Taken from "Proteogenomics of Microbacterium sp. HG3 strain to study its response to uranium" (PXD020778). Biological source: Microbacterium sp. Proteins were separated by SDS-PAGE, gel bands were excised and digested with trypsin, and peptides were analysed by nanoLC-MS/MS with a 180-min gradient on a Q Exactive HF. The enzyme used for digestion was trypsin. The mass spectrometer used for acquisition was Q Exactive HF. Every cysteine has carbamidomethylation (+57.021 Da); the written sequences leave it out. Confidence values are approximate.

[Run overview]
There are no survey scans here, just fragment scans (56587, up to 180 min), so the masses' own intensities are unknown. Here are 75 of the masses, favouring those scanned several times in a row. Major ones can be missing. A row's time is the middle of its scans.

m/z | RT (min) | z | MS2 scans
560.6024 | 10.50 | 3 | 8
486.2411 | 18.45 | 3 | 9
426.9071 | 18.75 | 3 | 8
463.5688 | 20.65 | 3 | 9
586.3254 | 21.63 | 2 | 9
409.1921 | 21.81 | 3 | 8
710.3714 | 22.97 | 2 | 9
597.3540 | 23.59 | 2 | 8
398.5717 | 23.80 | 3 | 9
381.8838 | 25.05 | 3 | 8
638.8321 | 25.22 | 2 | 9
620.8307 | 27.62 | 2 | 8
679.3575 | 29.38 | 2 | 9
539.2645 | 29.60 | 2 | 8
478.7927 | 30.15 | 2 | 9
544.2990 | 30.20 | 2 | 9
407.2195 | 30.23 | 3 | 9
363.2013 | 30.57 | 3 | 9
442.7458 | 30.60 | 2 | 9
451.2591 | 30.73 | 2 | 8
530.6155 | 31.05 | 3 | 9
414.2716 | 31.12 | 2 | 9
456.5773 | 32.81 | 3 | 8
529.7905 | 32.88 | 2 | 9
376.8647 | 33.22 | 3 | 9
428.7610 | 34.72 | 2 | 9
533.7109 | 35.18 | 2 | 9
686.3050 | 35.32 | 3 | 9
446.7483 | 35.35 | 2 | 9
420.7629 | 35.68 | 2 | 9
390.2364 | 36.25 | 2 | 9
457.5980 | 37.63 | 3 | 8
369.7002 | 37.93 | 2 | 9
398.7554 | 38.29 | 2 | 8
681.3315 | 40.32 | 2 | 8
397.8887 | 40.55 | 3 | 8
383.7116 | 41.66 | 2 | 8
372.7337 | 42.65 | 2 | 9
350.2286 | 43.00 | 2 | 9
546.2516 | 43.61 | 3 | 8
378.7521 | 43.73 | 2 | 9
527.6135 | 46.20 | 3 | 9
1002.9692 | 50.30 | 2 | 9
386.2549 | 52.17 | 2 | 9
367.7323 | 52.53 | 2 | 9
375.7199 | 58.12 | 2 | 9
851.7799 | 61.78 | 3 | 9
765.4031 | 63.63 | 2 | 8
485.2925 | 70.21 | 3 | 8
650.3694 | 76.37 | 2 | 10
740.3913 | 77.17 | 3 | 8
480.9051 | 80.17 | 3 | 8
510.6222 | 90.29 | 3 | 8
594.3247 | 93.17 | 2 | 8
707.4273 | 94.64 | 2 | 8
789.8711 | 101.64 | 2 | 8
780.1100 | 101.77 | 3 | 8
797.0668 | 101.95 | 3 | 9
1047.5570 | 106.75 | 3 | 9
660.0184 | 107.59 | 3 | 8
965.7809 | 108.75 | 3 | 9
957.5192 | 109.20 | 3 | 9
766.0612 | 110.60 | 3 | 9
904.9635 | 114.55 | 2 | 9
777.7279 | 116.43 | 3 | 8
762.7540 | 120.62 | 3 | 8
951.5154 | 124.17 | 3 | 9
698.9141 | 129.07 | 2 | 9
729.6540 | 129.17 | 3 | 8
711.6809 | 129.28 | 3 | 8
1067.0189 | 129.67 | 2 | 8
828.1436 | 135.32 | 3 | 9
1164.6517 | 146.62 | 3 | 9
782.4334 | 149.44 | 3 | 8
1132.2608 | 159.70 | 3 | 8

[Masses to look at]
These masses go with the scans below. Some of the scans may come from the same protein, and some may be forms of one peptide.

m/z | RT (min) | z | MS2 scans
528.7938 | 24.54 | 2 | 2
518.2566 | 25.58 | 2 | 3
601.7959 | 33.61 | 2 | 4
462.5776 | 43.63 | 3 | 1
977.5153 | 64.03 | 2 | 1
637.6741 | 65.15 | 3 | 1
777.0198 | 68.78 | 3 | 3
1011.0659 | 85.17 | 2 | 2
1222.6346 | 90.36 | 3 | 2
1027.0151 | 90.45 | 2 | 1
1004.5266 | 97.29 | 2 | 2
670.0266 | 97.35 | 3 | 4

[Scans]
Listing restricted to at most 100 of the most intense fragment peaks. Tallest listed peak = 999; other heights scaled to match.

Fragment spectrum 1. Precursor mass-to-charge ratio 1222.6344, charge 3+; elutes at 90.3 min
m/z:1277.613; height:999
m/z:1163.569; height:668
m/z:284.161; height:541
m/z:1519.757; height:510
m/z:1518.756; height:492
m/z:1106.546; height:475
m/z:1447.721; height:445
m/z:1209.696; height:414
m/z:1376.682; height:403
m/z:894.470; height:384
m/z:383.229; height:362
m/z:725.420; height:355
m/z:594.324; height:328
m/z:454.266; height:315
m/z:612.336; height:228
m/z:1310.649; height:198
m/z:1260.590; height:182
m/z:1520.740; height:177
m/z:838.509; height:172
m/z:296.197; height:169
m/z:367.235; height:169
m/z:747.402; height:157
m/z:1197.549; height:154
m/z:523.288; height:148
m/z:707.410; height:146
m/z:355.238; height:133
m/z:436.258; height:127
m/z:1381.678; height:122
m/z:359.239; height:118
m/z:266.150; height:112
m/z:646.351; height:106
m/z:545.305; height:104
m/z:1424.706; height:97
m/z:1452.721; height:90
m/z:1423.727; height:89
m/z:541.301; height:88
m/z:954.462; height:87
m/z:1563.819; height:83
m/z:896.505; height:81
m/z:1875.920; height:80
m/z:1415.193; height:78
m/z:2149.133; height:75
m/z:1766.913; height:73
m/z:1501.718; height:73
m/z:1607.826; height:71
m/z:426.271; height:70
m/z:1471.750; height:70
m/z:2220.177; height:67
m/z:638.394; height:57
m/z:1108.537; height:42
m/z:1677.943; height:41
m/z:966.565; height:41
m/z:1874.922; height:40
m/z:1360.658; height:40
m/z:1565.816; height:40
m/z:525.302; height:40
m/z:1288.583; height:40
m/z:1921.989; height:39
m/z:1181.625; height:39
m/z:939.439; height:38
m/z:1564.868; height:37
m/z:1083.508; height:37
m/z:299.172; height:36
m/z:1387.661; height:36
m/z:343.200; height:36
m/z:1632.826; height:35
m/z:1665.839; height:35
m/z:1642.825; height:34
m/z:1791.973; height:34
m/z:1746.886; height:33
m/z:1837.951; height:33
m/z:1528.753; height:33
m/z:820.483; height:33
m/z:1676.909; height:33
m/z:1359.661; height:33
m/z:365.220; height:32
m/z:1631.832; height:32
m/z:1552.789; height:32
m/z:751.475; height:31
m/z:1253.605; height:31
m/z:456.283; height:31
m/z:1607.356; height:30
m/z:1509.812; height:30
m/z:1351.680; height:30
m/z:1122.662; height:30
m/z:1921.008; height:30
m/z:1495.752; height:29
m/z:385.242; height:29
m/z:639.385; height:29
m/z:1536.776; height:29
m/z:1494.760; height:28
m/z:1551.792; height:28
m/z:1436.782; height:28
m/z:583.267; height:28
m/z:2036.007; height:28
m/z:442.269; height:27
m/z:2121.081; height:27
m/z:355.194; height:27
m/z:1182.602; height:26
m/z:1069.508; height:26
Possible peptides:
1. SPVVASALIGASRPEQLDENIAAVNGPDFTTGELAR | 0.99
Annotation:
266.150,b3-H2O
284.161,b3
296.197,internal PVV
299.172,internal NIA
343.200,internal ASAL
359.239,y3
365.220,b4-H2O
367.235,internal PVVA
383.229,b4
385.242,internal SALI
426.271,a5
436.258,b5-H2O
454.266,b5
523.288,b6-H2O
525.302,internal PVVASA
541.301,b6
545.305,y5
594.324,b7-H2O
612.336,b7
646.351,y6
707.410,b8-H2O
725.420,b8
747.402,y7
838.509,b9
894.470,y8
966.565,b11
1106.546,y10
1163.569,y11
1209.696,b13
1260.590,y12-NH3
1277.613,y12
1359.661,y13-NH3
1360.658,y13-NH3 isotope
1376.682,y13
1447.721,y14
1501.718,y15-NH3
1518.756,y15
1519.757,y15 isotope
1552.789,b31-NH3²⁺
1631.832,y16
1632.826,y16 isotope
1791.973,b18
1874.922,y18
1875.920,y18 isotope
1921.008,b19

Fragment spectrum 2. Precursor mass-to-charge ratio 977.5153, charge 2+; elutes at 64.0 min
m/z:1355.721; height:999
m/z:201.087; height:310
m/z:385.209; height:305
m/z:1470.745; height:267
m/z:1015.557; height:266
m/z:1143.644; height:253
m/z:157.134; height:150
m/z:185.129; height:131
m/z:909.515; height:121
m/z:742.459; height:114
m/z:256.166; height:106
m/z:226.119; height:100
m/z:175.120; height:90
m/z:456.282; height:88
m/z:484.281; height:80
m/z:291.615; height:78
Possible peptides:
1. ALAEVDPDKSADLLAQAAR | 0.99
Annotation:
157.134,a2
175.120,y1
185.129,b2
201.087,internal AE
256.166,b3
385.209,b4
456.282,a5
484.281,b5
742.459,y7
1015.557,y10
1143.644,y11
1355.721,y13
1470.745,y14

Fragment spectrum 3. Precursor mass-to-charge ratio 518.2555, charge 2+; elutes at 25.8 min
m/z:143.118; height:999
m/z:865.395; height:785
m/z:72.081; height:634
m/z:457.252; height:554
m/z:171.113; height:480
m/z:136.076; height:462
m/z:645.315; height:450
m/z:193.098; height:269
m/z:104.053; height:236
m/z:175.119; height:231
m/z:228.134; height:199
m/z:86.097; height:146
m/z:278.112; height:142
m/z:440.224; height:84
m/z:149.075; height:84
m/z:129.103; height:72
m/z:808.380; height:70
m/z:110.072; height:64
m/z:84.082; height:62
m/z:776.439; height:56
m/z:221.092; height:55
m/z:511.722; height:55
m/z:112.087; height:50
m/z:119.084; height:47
Possible peptides:
1. AVGYGMPGQR | 0.99
Source protein: 2-oxoisovalerate dehydrogenase subunit alpha (PWF71_05135, A0AAJ5VD54, Microbacterium maritypicum)
Annotation:
72.081,imm V
104.053,imm M
112.087,imm R-NH3
136.076,imm Y
143.118,a2
171.113,b2
175.119,y1
193.098,internal GY-CO
221.092,internal GY
228.134,b3
278.112,internal GYG
440.224,y4-NH3
457.252,y4
645.315,y6
808.380,y7
865.395,y8

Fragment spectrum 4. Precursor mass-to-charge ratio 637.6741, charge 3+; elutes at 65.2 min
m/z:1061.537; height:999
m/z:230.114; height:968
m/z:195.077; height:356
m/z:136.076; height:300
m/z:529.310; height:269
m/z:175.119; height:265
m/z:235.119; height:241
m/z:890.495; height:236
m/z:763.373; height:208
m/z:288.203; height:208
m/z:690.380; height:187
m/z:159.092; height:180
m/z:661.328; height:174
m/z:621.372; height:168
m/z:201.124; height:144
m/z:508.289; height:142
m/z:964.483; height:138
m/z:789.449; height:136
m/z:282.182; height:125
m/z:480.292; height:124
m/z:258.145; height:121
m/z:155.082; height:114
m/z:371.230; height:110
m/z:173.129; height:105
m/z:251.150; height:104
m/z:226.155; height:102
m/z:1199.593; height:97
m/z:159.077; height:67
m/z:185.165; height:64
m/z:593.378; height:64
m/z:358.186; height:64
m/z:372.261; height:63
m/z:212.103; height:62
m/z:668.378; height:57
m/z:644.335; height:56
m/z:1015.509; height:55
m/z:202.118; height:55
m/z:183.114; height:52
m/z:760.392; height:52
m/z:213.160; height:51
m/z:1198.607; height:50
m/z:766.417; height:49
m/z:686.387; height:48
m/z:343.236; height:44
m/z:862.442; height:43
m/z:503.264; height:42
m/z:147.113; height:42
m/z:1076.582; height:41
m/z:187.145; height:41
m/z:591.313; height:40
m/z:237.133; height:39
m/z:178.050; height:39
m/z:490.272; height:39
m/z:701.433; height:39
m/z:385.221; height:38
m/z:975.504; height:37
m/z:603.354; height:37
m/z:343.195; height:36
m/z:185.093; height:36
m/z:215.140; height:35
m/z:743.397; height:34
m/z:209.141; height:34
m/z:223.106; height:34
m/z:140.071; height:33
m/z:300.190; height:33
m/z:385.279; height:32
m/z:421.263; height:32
Possible peptides:
1. TQLSGLLHPGFVSAAGAER | 0.99
Annotation:
175.119,y1
202.118,a2
212.103,b2-H2O
230.114,b2
258.145,internal LSG
343.195,b3
371.230,internal LSGL
503.264,y5
661.328,y7
760.392,y8
964.483,y10
1061.537,y11
1198.607,y12

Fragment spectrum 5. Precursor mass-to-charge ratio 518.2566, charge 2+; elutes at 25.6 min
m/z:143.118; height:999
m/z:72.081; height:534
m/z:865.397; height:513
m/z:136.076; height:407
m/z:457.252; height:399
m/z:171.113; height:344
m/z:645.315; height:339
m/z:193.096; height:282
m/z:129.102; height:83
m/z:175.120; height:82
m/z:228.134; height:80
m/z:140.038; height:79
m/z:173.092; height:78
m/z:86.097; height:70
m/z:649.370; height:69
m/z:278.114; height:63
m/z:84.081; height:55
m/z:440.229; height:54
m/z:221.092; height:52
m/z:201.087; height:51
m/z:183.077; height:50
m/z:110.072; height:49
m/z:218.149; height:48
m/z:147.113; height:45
Same precursor as scan 3 and at about the same time. Recurring here: scan 3's b2, b3, y1, y4, y6 and y8.
Possible peptides:
1. AVGYGMPGQR | 0.99
Source protein: 2-oxoisovalerate dehydrogenase subunit alpha (PWF71_05135, A0AAJ5VD54, Microbacterium maritypicum)
Annotation:
72.081,imm V
136.076,imm Y
143.118,a2
171.113,b2
175.120,y1
193.096,internal GY-CO
221.092,internal GY
228.134,b3
278.114,internal GYG
440.229,y4-NH3
457.252,y4
645.315,y6
865.397,y8

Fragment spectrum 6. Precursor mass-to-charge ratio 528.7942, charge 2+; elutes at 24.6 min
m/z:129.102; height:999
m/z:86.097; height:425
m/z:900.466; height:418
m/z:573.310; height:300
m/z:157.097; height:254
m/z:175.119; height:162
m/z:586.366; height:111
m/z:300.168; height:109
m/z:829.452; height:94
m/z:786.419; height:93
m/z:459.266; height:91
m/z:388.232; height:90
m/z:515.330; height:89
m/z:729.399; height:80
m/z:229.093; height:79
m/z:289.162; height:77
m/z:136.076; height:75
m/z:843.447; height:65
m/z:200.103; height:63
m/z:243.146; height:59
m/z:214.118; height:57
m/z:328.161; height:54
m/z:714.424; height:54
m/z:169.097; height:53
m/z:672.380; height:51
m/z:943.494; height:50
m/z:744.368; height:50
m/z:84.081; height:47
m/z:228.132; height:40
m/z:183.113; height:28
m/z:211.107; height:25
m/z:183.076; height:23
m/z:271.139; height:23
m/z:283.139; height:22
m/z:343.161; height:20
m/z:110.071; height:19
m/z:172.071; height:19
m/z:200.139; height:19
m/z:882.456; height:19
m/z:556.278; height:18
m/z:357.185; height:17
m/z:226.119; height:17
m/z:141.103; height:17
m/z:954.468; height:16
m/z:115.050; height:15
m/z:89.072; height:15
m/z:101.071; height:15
Possible peptides:
1. INDQAGALVR | 0.99
Source protein: 2-oxoisovalerate dehydrogenase subunit alpha (PWF71_05135, A0AAJ5VD54, Microbacterium maritypicum)
Annotation:
86.097,imm L/I
101.071,imm Q
175.119,y1
200.103,internal AGA
200.139,a2
211.107,b2-NH3
228.132,b2
328.161,internal QAGA
343.161,b3
515.330,y5
586.366,y6
714.424,y7
829.452,y8
943.494,y9

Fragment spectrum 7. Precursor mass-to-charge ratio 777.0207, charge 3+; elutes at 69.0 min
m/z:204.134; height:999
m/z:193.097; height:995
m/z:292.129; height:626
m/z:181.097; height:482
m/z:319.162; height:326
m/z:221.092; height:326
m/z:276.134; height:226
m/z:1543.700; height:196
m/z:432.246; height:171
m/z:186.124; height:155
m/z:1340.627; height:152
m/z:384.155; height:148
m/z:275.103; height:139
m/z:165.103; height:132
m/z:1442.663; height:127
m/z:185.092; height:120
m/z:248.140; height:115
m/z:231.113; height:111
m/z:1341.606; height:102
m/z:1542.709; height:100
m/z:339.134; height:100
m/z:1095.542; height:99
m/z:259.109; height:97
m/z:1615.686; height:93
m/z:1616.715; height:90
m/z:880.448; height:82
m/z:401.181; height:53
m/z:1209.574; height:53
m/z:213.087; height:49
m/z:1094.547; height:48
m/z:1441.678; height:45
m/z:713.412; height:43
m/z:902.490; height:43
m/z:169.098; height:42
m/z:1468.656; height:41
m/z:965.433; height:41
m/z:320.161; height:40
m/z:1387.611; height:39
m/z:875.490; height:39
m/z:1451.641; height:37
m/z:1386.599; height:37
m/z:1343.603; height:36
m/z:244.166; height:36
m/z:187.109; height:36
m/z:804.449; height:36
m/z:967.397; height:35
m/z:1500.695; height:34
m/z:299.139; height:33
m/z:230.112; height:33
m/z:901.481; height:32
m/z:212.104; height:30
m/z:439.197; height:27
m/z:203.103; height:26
Possible peptides:
1. GYYQFQTTMDVDRYEIDGK | 0.99
Annotation:
185.092,internal TT-H2O
186.124,y2-H2O
187.109,y2-NH3
193.097,a2
203.103,internal TT
204.134,y2
212.104,internal QT-H2O
221.092,b2
230.112,internal QT
248.140,internal QF-CO
276.134,internal QF
292.129,internal YQ
319.162,y3
384.155,b3
432.246,y4
439.197,internal YQF
880.448,y7
1094.547,y9
1209.574,y10
1340.627,y11
1542.709,y13

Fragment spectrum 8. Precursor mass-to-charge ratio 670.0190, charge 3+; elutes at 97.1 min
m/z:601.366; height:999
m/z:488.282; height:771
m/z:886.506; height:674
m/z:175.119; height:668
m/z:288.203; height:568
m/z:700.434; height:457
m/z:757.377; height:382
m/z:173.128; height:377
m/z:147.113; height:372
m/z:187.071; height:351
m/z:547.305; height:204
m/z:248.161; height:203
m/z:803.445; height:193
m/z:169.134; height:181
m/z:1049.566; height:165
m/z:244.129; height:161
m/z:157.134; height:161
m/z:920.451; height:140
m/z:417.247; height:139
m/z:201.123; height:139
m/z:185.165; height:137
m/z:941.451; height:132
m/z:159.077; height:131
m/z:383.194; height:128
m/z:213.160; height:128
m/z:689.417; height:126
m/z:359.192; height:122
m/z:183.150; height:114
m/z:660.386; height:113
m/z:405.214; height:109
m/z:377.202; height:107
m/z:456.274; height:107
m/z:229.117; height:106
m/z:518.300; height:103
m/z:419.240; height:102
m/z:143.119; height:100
Possible peptides:
1. VGFTPVGETAYGEVIAEIR | 0.99
Source protein: GNAT family N-acetyltransferase (NMQ05_05550, A0ACD4B873, Microbacterium maritypicum)
Annotation:
159.077,internal GE-CO
175.119,y1
185.165,internal VI-CO
187.071,internal GE
201.123,internal EV-CO
213.160,internal VI
229.117,internal EV
288.203,y2
383.194,internal PVGE
405.214,b4
417.247,y3
488.282,y4
601.366,y5
700.434,y6
886.506,y8
1049.566,y9

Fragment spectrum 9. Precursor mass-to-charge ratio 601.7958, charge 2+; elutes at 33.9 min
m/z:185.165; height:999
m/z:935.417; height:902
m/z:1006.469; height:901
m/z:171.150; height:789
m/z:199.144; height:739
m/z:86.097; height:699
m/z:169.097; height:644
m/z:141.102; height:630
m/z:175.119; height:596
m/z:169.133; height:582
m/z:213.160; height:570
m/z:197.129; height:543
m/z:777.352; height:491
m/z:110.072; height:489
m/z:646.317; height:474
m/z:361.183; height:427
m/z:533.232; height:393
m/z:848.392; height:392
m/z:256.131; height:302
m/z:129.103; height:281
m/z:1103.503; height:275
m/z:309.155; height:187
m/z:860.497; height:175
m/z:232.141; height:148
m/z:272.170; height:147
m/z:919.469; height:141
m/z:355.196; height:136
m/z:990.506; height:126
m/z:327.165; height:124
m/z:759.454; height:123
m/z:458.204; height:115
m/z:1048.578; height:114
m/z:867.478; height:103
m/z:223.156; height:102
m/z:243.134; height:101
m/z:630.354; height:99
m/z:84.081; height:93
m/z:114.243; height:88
Possible peptides:
1. VPASAMLGDEGR | 0.99
Annotation:
86.097,imm L/I
141.102,internal PA-CO
169.097,internal PA
169.133,a2
175.119,y1
197.129,b2
232.141,y2
256.131,internal PAS
327.165,internal PASA
355.196,b4
361.183,y3
458.204,y4-H2O
533.232,y5
646.317,y6
777.352,y7
848.392,y8
935.417,y9
1006.469,y10
1103.503,y11

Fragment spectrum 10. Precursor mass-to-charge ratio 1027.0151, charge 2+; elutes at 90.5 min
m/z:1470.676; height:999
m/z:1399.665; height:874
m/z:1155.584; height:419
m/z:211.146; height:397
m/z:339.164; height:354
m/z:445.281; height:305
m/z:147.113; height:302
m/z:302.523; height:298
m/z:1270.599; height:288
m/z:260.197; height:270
Possible peptides:
1. IPTGTLAEDTMTTFEGQLK | 0.90
Source protein: Glycosyltransferase family 2 protein (F6W70_14230, A0AAD3X2X5, Microbacterium maritypicum)
Annotation:
147.113,y1
211.146,b2
260.197,y2
445.281,y4
1155.584,y10
1270.599,y11
1399.665,y12
1470.676,y13

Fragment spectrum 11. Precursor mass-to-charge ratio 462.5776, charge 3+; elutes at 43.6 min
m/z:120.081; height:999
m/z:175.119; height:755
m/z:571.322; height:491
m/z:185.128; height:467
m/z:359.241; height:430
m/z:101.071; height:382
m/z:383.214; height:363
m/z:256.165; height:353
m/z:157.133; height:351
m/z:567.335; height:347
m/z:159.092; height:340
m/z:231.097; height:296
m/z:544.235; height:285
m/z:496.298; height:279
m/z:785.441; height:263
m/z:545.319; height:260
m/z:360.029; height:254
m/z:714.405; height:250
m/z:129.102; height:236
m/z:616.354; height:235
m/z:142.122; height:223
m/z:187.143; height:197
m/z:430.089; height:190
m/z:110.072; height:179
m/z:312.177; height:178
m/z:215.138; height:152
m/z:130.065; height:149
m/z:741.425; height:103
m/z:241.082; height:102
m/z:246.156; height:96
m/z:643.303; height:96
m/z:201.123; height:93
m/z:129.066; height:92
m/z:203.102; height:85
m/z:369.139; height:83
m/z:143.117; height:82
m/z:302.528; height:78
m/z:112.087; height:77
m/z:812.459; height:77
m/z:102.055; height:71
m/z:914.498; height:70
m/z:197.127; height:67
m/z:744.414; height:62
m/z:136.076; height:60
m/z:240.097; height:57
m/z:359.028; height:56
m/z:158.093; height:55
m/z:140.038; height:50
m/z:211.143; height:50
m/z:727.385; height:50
Possible peptides:
1. LTEEQAFALAHR | 0.99
Annotation:
101.071,imm Q
102.055,imm E
110.072,imm H
112.087,imm R-NH3
120.081,imm F
158.093,y1-NH3
175.119,y1
187.143,a2
197.127,b2-H2O
215.138,b2
312.177,y2
383.214,y3
496.298,y4
567.335,y5
714.405,y6
785.441,y7
Probably mixed in: LAAVPDALR (2+), giving b2 185.128, b3 256.165, y3 359.241, y5 571.322, y7 741.425, y8 812.459

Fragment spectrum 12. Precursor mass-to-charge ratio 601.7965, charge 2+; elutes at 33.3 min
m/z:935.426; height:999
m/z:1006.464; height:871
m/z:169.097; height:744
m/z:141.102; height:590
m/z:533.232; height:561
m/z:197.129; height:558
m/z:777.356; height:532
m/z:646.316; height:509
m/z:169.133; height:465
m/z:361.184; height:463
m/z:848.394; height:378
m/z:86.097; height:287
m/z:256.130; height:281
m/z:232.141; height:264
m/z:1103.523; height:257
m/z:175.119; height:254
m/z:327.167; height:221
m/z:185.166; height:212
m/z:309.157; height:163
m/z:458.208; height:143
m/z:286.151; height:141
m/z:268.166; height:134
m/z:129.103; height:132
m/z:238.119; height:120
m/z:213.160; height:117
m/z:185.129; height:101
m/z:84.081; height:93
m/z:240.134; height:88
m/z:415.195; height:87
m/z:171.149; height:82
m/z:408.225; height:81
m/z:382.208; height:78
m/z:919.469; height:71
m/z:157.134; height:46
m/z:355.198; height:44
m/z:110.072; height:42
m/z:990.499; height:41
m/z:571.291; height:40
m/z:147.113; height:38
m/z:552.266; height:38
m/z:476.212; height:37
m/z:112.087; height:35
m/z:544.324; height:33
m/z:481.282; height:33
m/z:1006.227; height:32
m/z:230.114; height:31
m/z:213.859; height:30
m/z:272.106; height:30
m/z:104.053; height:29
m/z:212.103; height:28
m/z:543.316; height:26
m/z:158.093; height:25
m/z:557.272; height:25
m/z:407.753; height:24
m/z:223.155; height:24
The same precursor as scan 9. Recurring here: scan 9's y3, y5, y6, y7, y8, y9, y10 and y11.
Possible peptides:
1. VPASAMLGDEGR | 0.99
Annotation:
86.097,imm L/I
104.053,imm M
112.087,imm R-NH3
141.102,internal PA-CO
158.093,y1-NH3
169.097,internal PA
169.133,a2
175.119,y1
197.129,b2
212.103,internal ASA-H2O
230.114,internal ASA
232.141,y2
238.119,internal PAS-H2O
256.130,internal PAS
268.166,b3
327.167,internal PASA
355.198,b4
361.184,y3
408.225,b5-H2O
458.208,internal PASAM
476.212,y4
533.232,y5
552.266,y11²⁺
557.272,b6
571.291,internal PASAML
646.316,y6
777.356,y7
848.394,y8
935.426,y9
1006.464,y10
1103.523,y11

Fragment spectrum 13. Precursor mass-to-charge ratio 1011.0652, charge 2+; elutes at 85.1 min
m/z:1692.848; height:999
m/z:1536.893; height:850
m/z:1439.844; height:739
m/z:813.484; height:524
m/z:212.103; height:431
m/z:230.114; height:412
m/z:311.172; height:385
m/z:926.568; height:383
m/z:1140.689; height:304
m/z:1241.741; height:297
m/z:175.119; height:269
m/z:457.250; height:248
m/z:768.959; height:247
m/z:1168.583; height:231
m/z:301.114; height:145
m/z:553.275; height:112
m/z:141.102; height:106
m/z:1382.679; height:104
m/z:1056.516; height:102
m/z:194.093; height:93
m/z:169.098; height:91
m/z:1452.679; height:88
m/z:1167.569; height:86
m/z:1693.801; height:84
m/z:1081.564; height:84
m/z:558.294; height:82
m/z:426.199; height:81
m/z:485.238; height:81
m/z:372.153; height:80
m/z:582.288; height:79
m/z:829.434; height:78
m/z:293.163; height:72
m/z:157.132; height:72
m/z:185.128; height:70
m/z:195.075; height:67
Possible peptides:
1. LAGENPPTTTILPTELVVR | 0.90
Annotation:
157.132,a2
175.119,y1
185.128,b2
212.103,internal NP
301.114,internal GEN
372.153,internal AGEN
485.238,b5
582.288,b6
768.959,y14²⁺
813.484,y7
926.568,y8
1140.689,y10
1241.741,y11
1439.844,y13
1536.893,y14

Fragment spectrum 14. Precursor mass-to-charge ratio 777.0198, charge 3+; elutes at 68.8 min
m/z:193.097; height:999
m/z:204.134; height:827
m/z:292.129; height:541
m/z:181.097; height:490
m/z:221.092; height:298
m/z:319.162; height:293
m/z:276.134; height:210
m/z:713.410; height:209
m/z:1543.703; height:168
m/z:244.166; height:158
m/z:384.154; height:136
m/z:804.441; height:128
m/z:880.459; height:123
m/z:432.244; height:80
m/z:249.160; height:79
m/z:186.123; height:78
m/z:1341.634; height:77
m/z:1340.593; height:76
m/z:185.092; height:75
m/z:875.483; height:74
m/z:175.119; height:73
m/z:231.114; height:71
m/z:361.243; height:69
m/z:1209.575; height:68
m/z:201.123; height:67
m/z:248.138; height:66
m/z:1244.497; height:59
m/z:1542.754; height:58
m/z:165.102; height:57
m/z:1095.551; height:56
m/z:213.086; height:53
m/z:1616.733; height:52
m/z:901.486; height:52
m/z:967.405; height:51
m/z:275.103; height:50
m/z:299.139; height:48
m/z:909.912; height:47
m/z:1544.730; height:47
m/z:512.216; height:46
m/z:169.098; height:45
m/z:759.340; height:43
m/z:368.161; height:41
The same precursor as scan 7 and at about the same time. Recurring here: scan 7's b2, b3, y2, y3, y4, y7 and y10.
Possible peptides:
1. GYYQFQTTMDVDRYEIDGK | 0.99
Annotation:
186.123,y2-H2O
193.097,a2
204.134,y2
221.092,b2
248.138,internal QF-CO
276.134,internal QF
292.129,internal YQ
319.162,y3
384.154,b3
432.244,y4
512.216,b4
880.459,y7
1209.575,y10

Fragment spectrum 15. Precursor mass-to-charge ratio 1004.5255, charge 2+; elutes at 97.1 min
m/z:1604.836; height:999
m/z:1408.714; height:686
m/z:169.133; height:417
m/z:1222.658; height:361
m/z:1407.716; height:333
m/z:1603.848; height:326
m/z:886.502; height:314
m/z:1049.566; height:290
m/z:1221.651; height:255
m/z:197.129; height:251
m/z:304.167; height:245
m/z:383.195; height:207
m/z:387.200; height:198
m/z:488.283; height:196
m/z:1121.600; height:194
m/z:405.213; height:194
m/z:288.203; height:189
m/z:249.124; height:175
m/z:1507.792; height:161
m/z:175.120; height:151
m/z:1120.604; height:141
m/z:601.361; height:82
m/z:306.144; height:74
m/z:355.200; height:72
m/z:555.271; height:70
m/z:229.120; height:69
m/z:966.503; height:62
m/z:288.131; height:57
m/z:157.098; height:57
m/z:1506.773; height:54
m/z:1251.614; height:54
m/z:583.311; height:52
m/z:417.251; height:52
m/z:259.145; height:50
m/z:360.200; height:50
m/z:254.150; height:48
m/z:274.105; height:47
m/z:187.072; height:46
The same neutral mass as scan 8, at another charge and at about the same time. Recurring here: that scan's b4, y1, y2, y3, y4, y8 and y9.
Possible peptides:
1. VGFTPVGETAYGEVIAEIR | 0.99
Source protein: GNAT family N-acetyltransferase (NMQ05_05550, A0ACD4B873, Microbacterium maritypicum)
Annotation:
157.098,b2
169.133,internal PV-CO
175.120,y1
187.072,internal GE
197.129,internal PV
229.120,internal EV
249.124,internal FT
254.150,internal PVG
288.203,y2
304.167,b3
306.144,internal GFT
355.200,internal TPVG
383.195,internal PVGE
387.200,b4-H2O
405.213,b4
417.251,y3
488.283,y4
886.502,y8
1049.566,y9
1120.604,y10
1121.600,y10 isotope
1221.651,y11
1222.658,y11 isotope
1407.716,y13
1506.773,y14
1603.848,y15

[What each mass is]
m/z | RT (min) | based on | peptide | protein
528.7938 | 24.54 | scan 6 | INDQAGALVR | 2-oxoisovalerate dehydrogenase subunit alpha (A0AAJ5VD54)
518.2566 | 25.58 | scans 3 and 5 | AVGYGMPGQR | 2-oxoisovalerate dehydrogenase subunit alpha (A0AAJ5VD54)
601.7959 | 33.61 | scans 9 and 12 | VPASAMLGDEGR | -
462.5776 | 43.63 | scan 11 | LTEEQAFALAHR | -
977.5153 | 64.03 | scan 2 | ALAEVDPDKSADLLAQAAR | -
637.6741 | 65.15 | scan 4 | TQLSGLLHPGFVSAAGAER | -
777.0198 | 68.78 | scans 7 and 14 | GYYQFQTTMDVDRYEIDGK | -
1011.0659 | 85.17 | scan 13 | LAGENPPTTTILPTELVVR | -
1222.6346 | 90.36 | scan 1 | SPVVASALIGASRPEQLDENIAAVNGPDFTTGELAR | -
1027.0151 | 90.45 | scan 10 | IPTGTLAEDTMTTFEGQLK | Glycosyltransferase family 2 protein (A0AAD3X2X5)
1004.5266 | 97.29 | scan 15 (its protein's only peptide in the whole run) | VGFTPVGETAYGEVIAEIR | GNAT family N-acetyltransferase (A0ACD4B873) (rests on one peptide)
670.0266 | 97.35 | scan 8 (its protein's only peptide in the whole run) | VGFTPVGETAYGEVIAEIR | GNAT family N-acetyltransferase (A0ACD4B873) (rests on one peptide)

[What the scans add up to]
- Scans 3, 5 and 6: 2 peptides of 2-oxoisovalerate dehydrogenase subunit alpha (PWF71_05135, A0AAJ5VD54, Microbacterium maritypicum). These scans cover residues 49-58 and 213-222 of its 372 residues.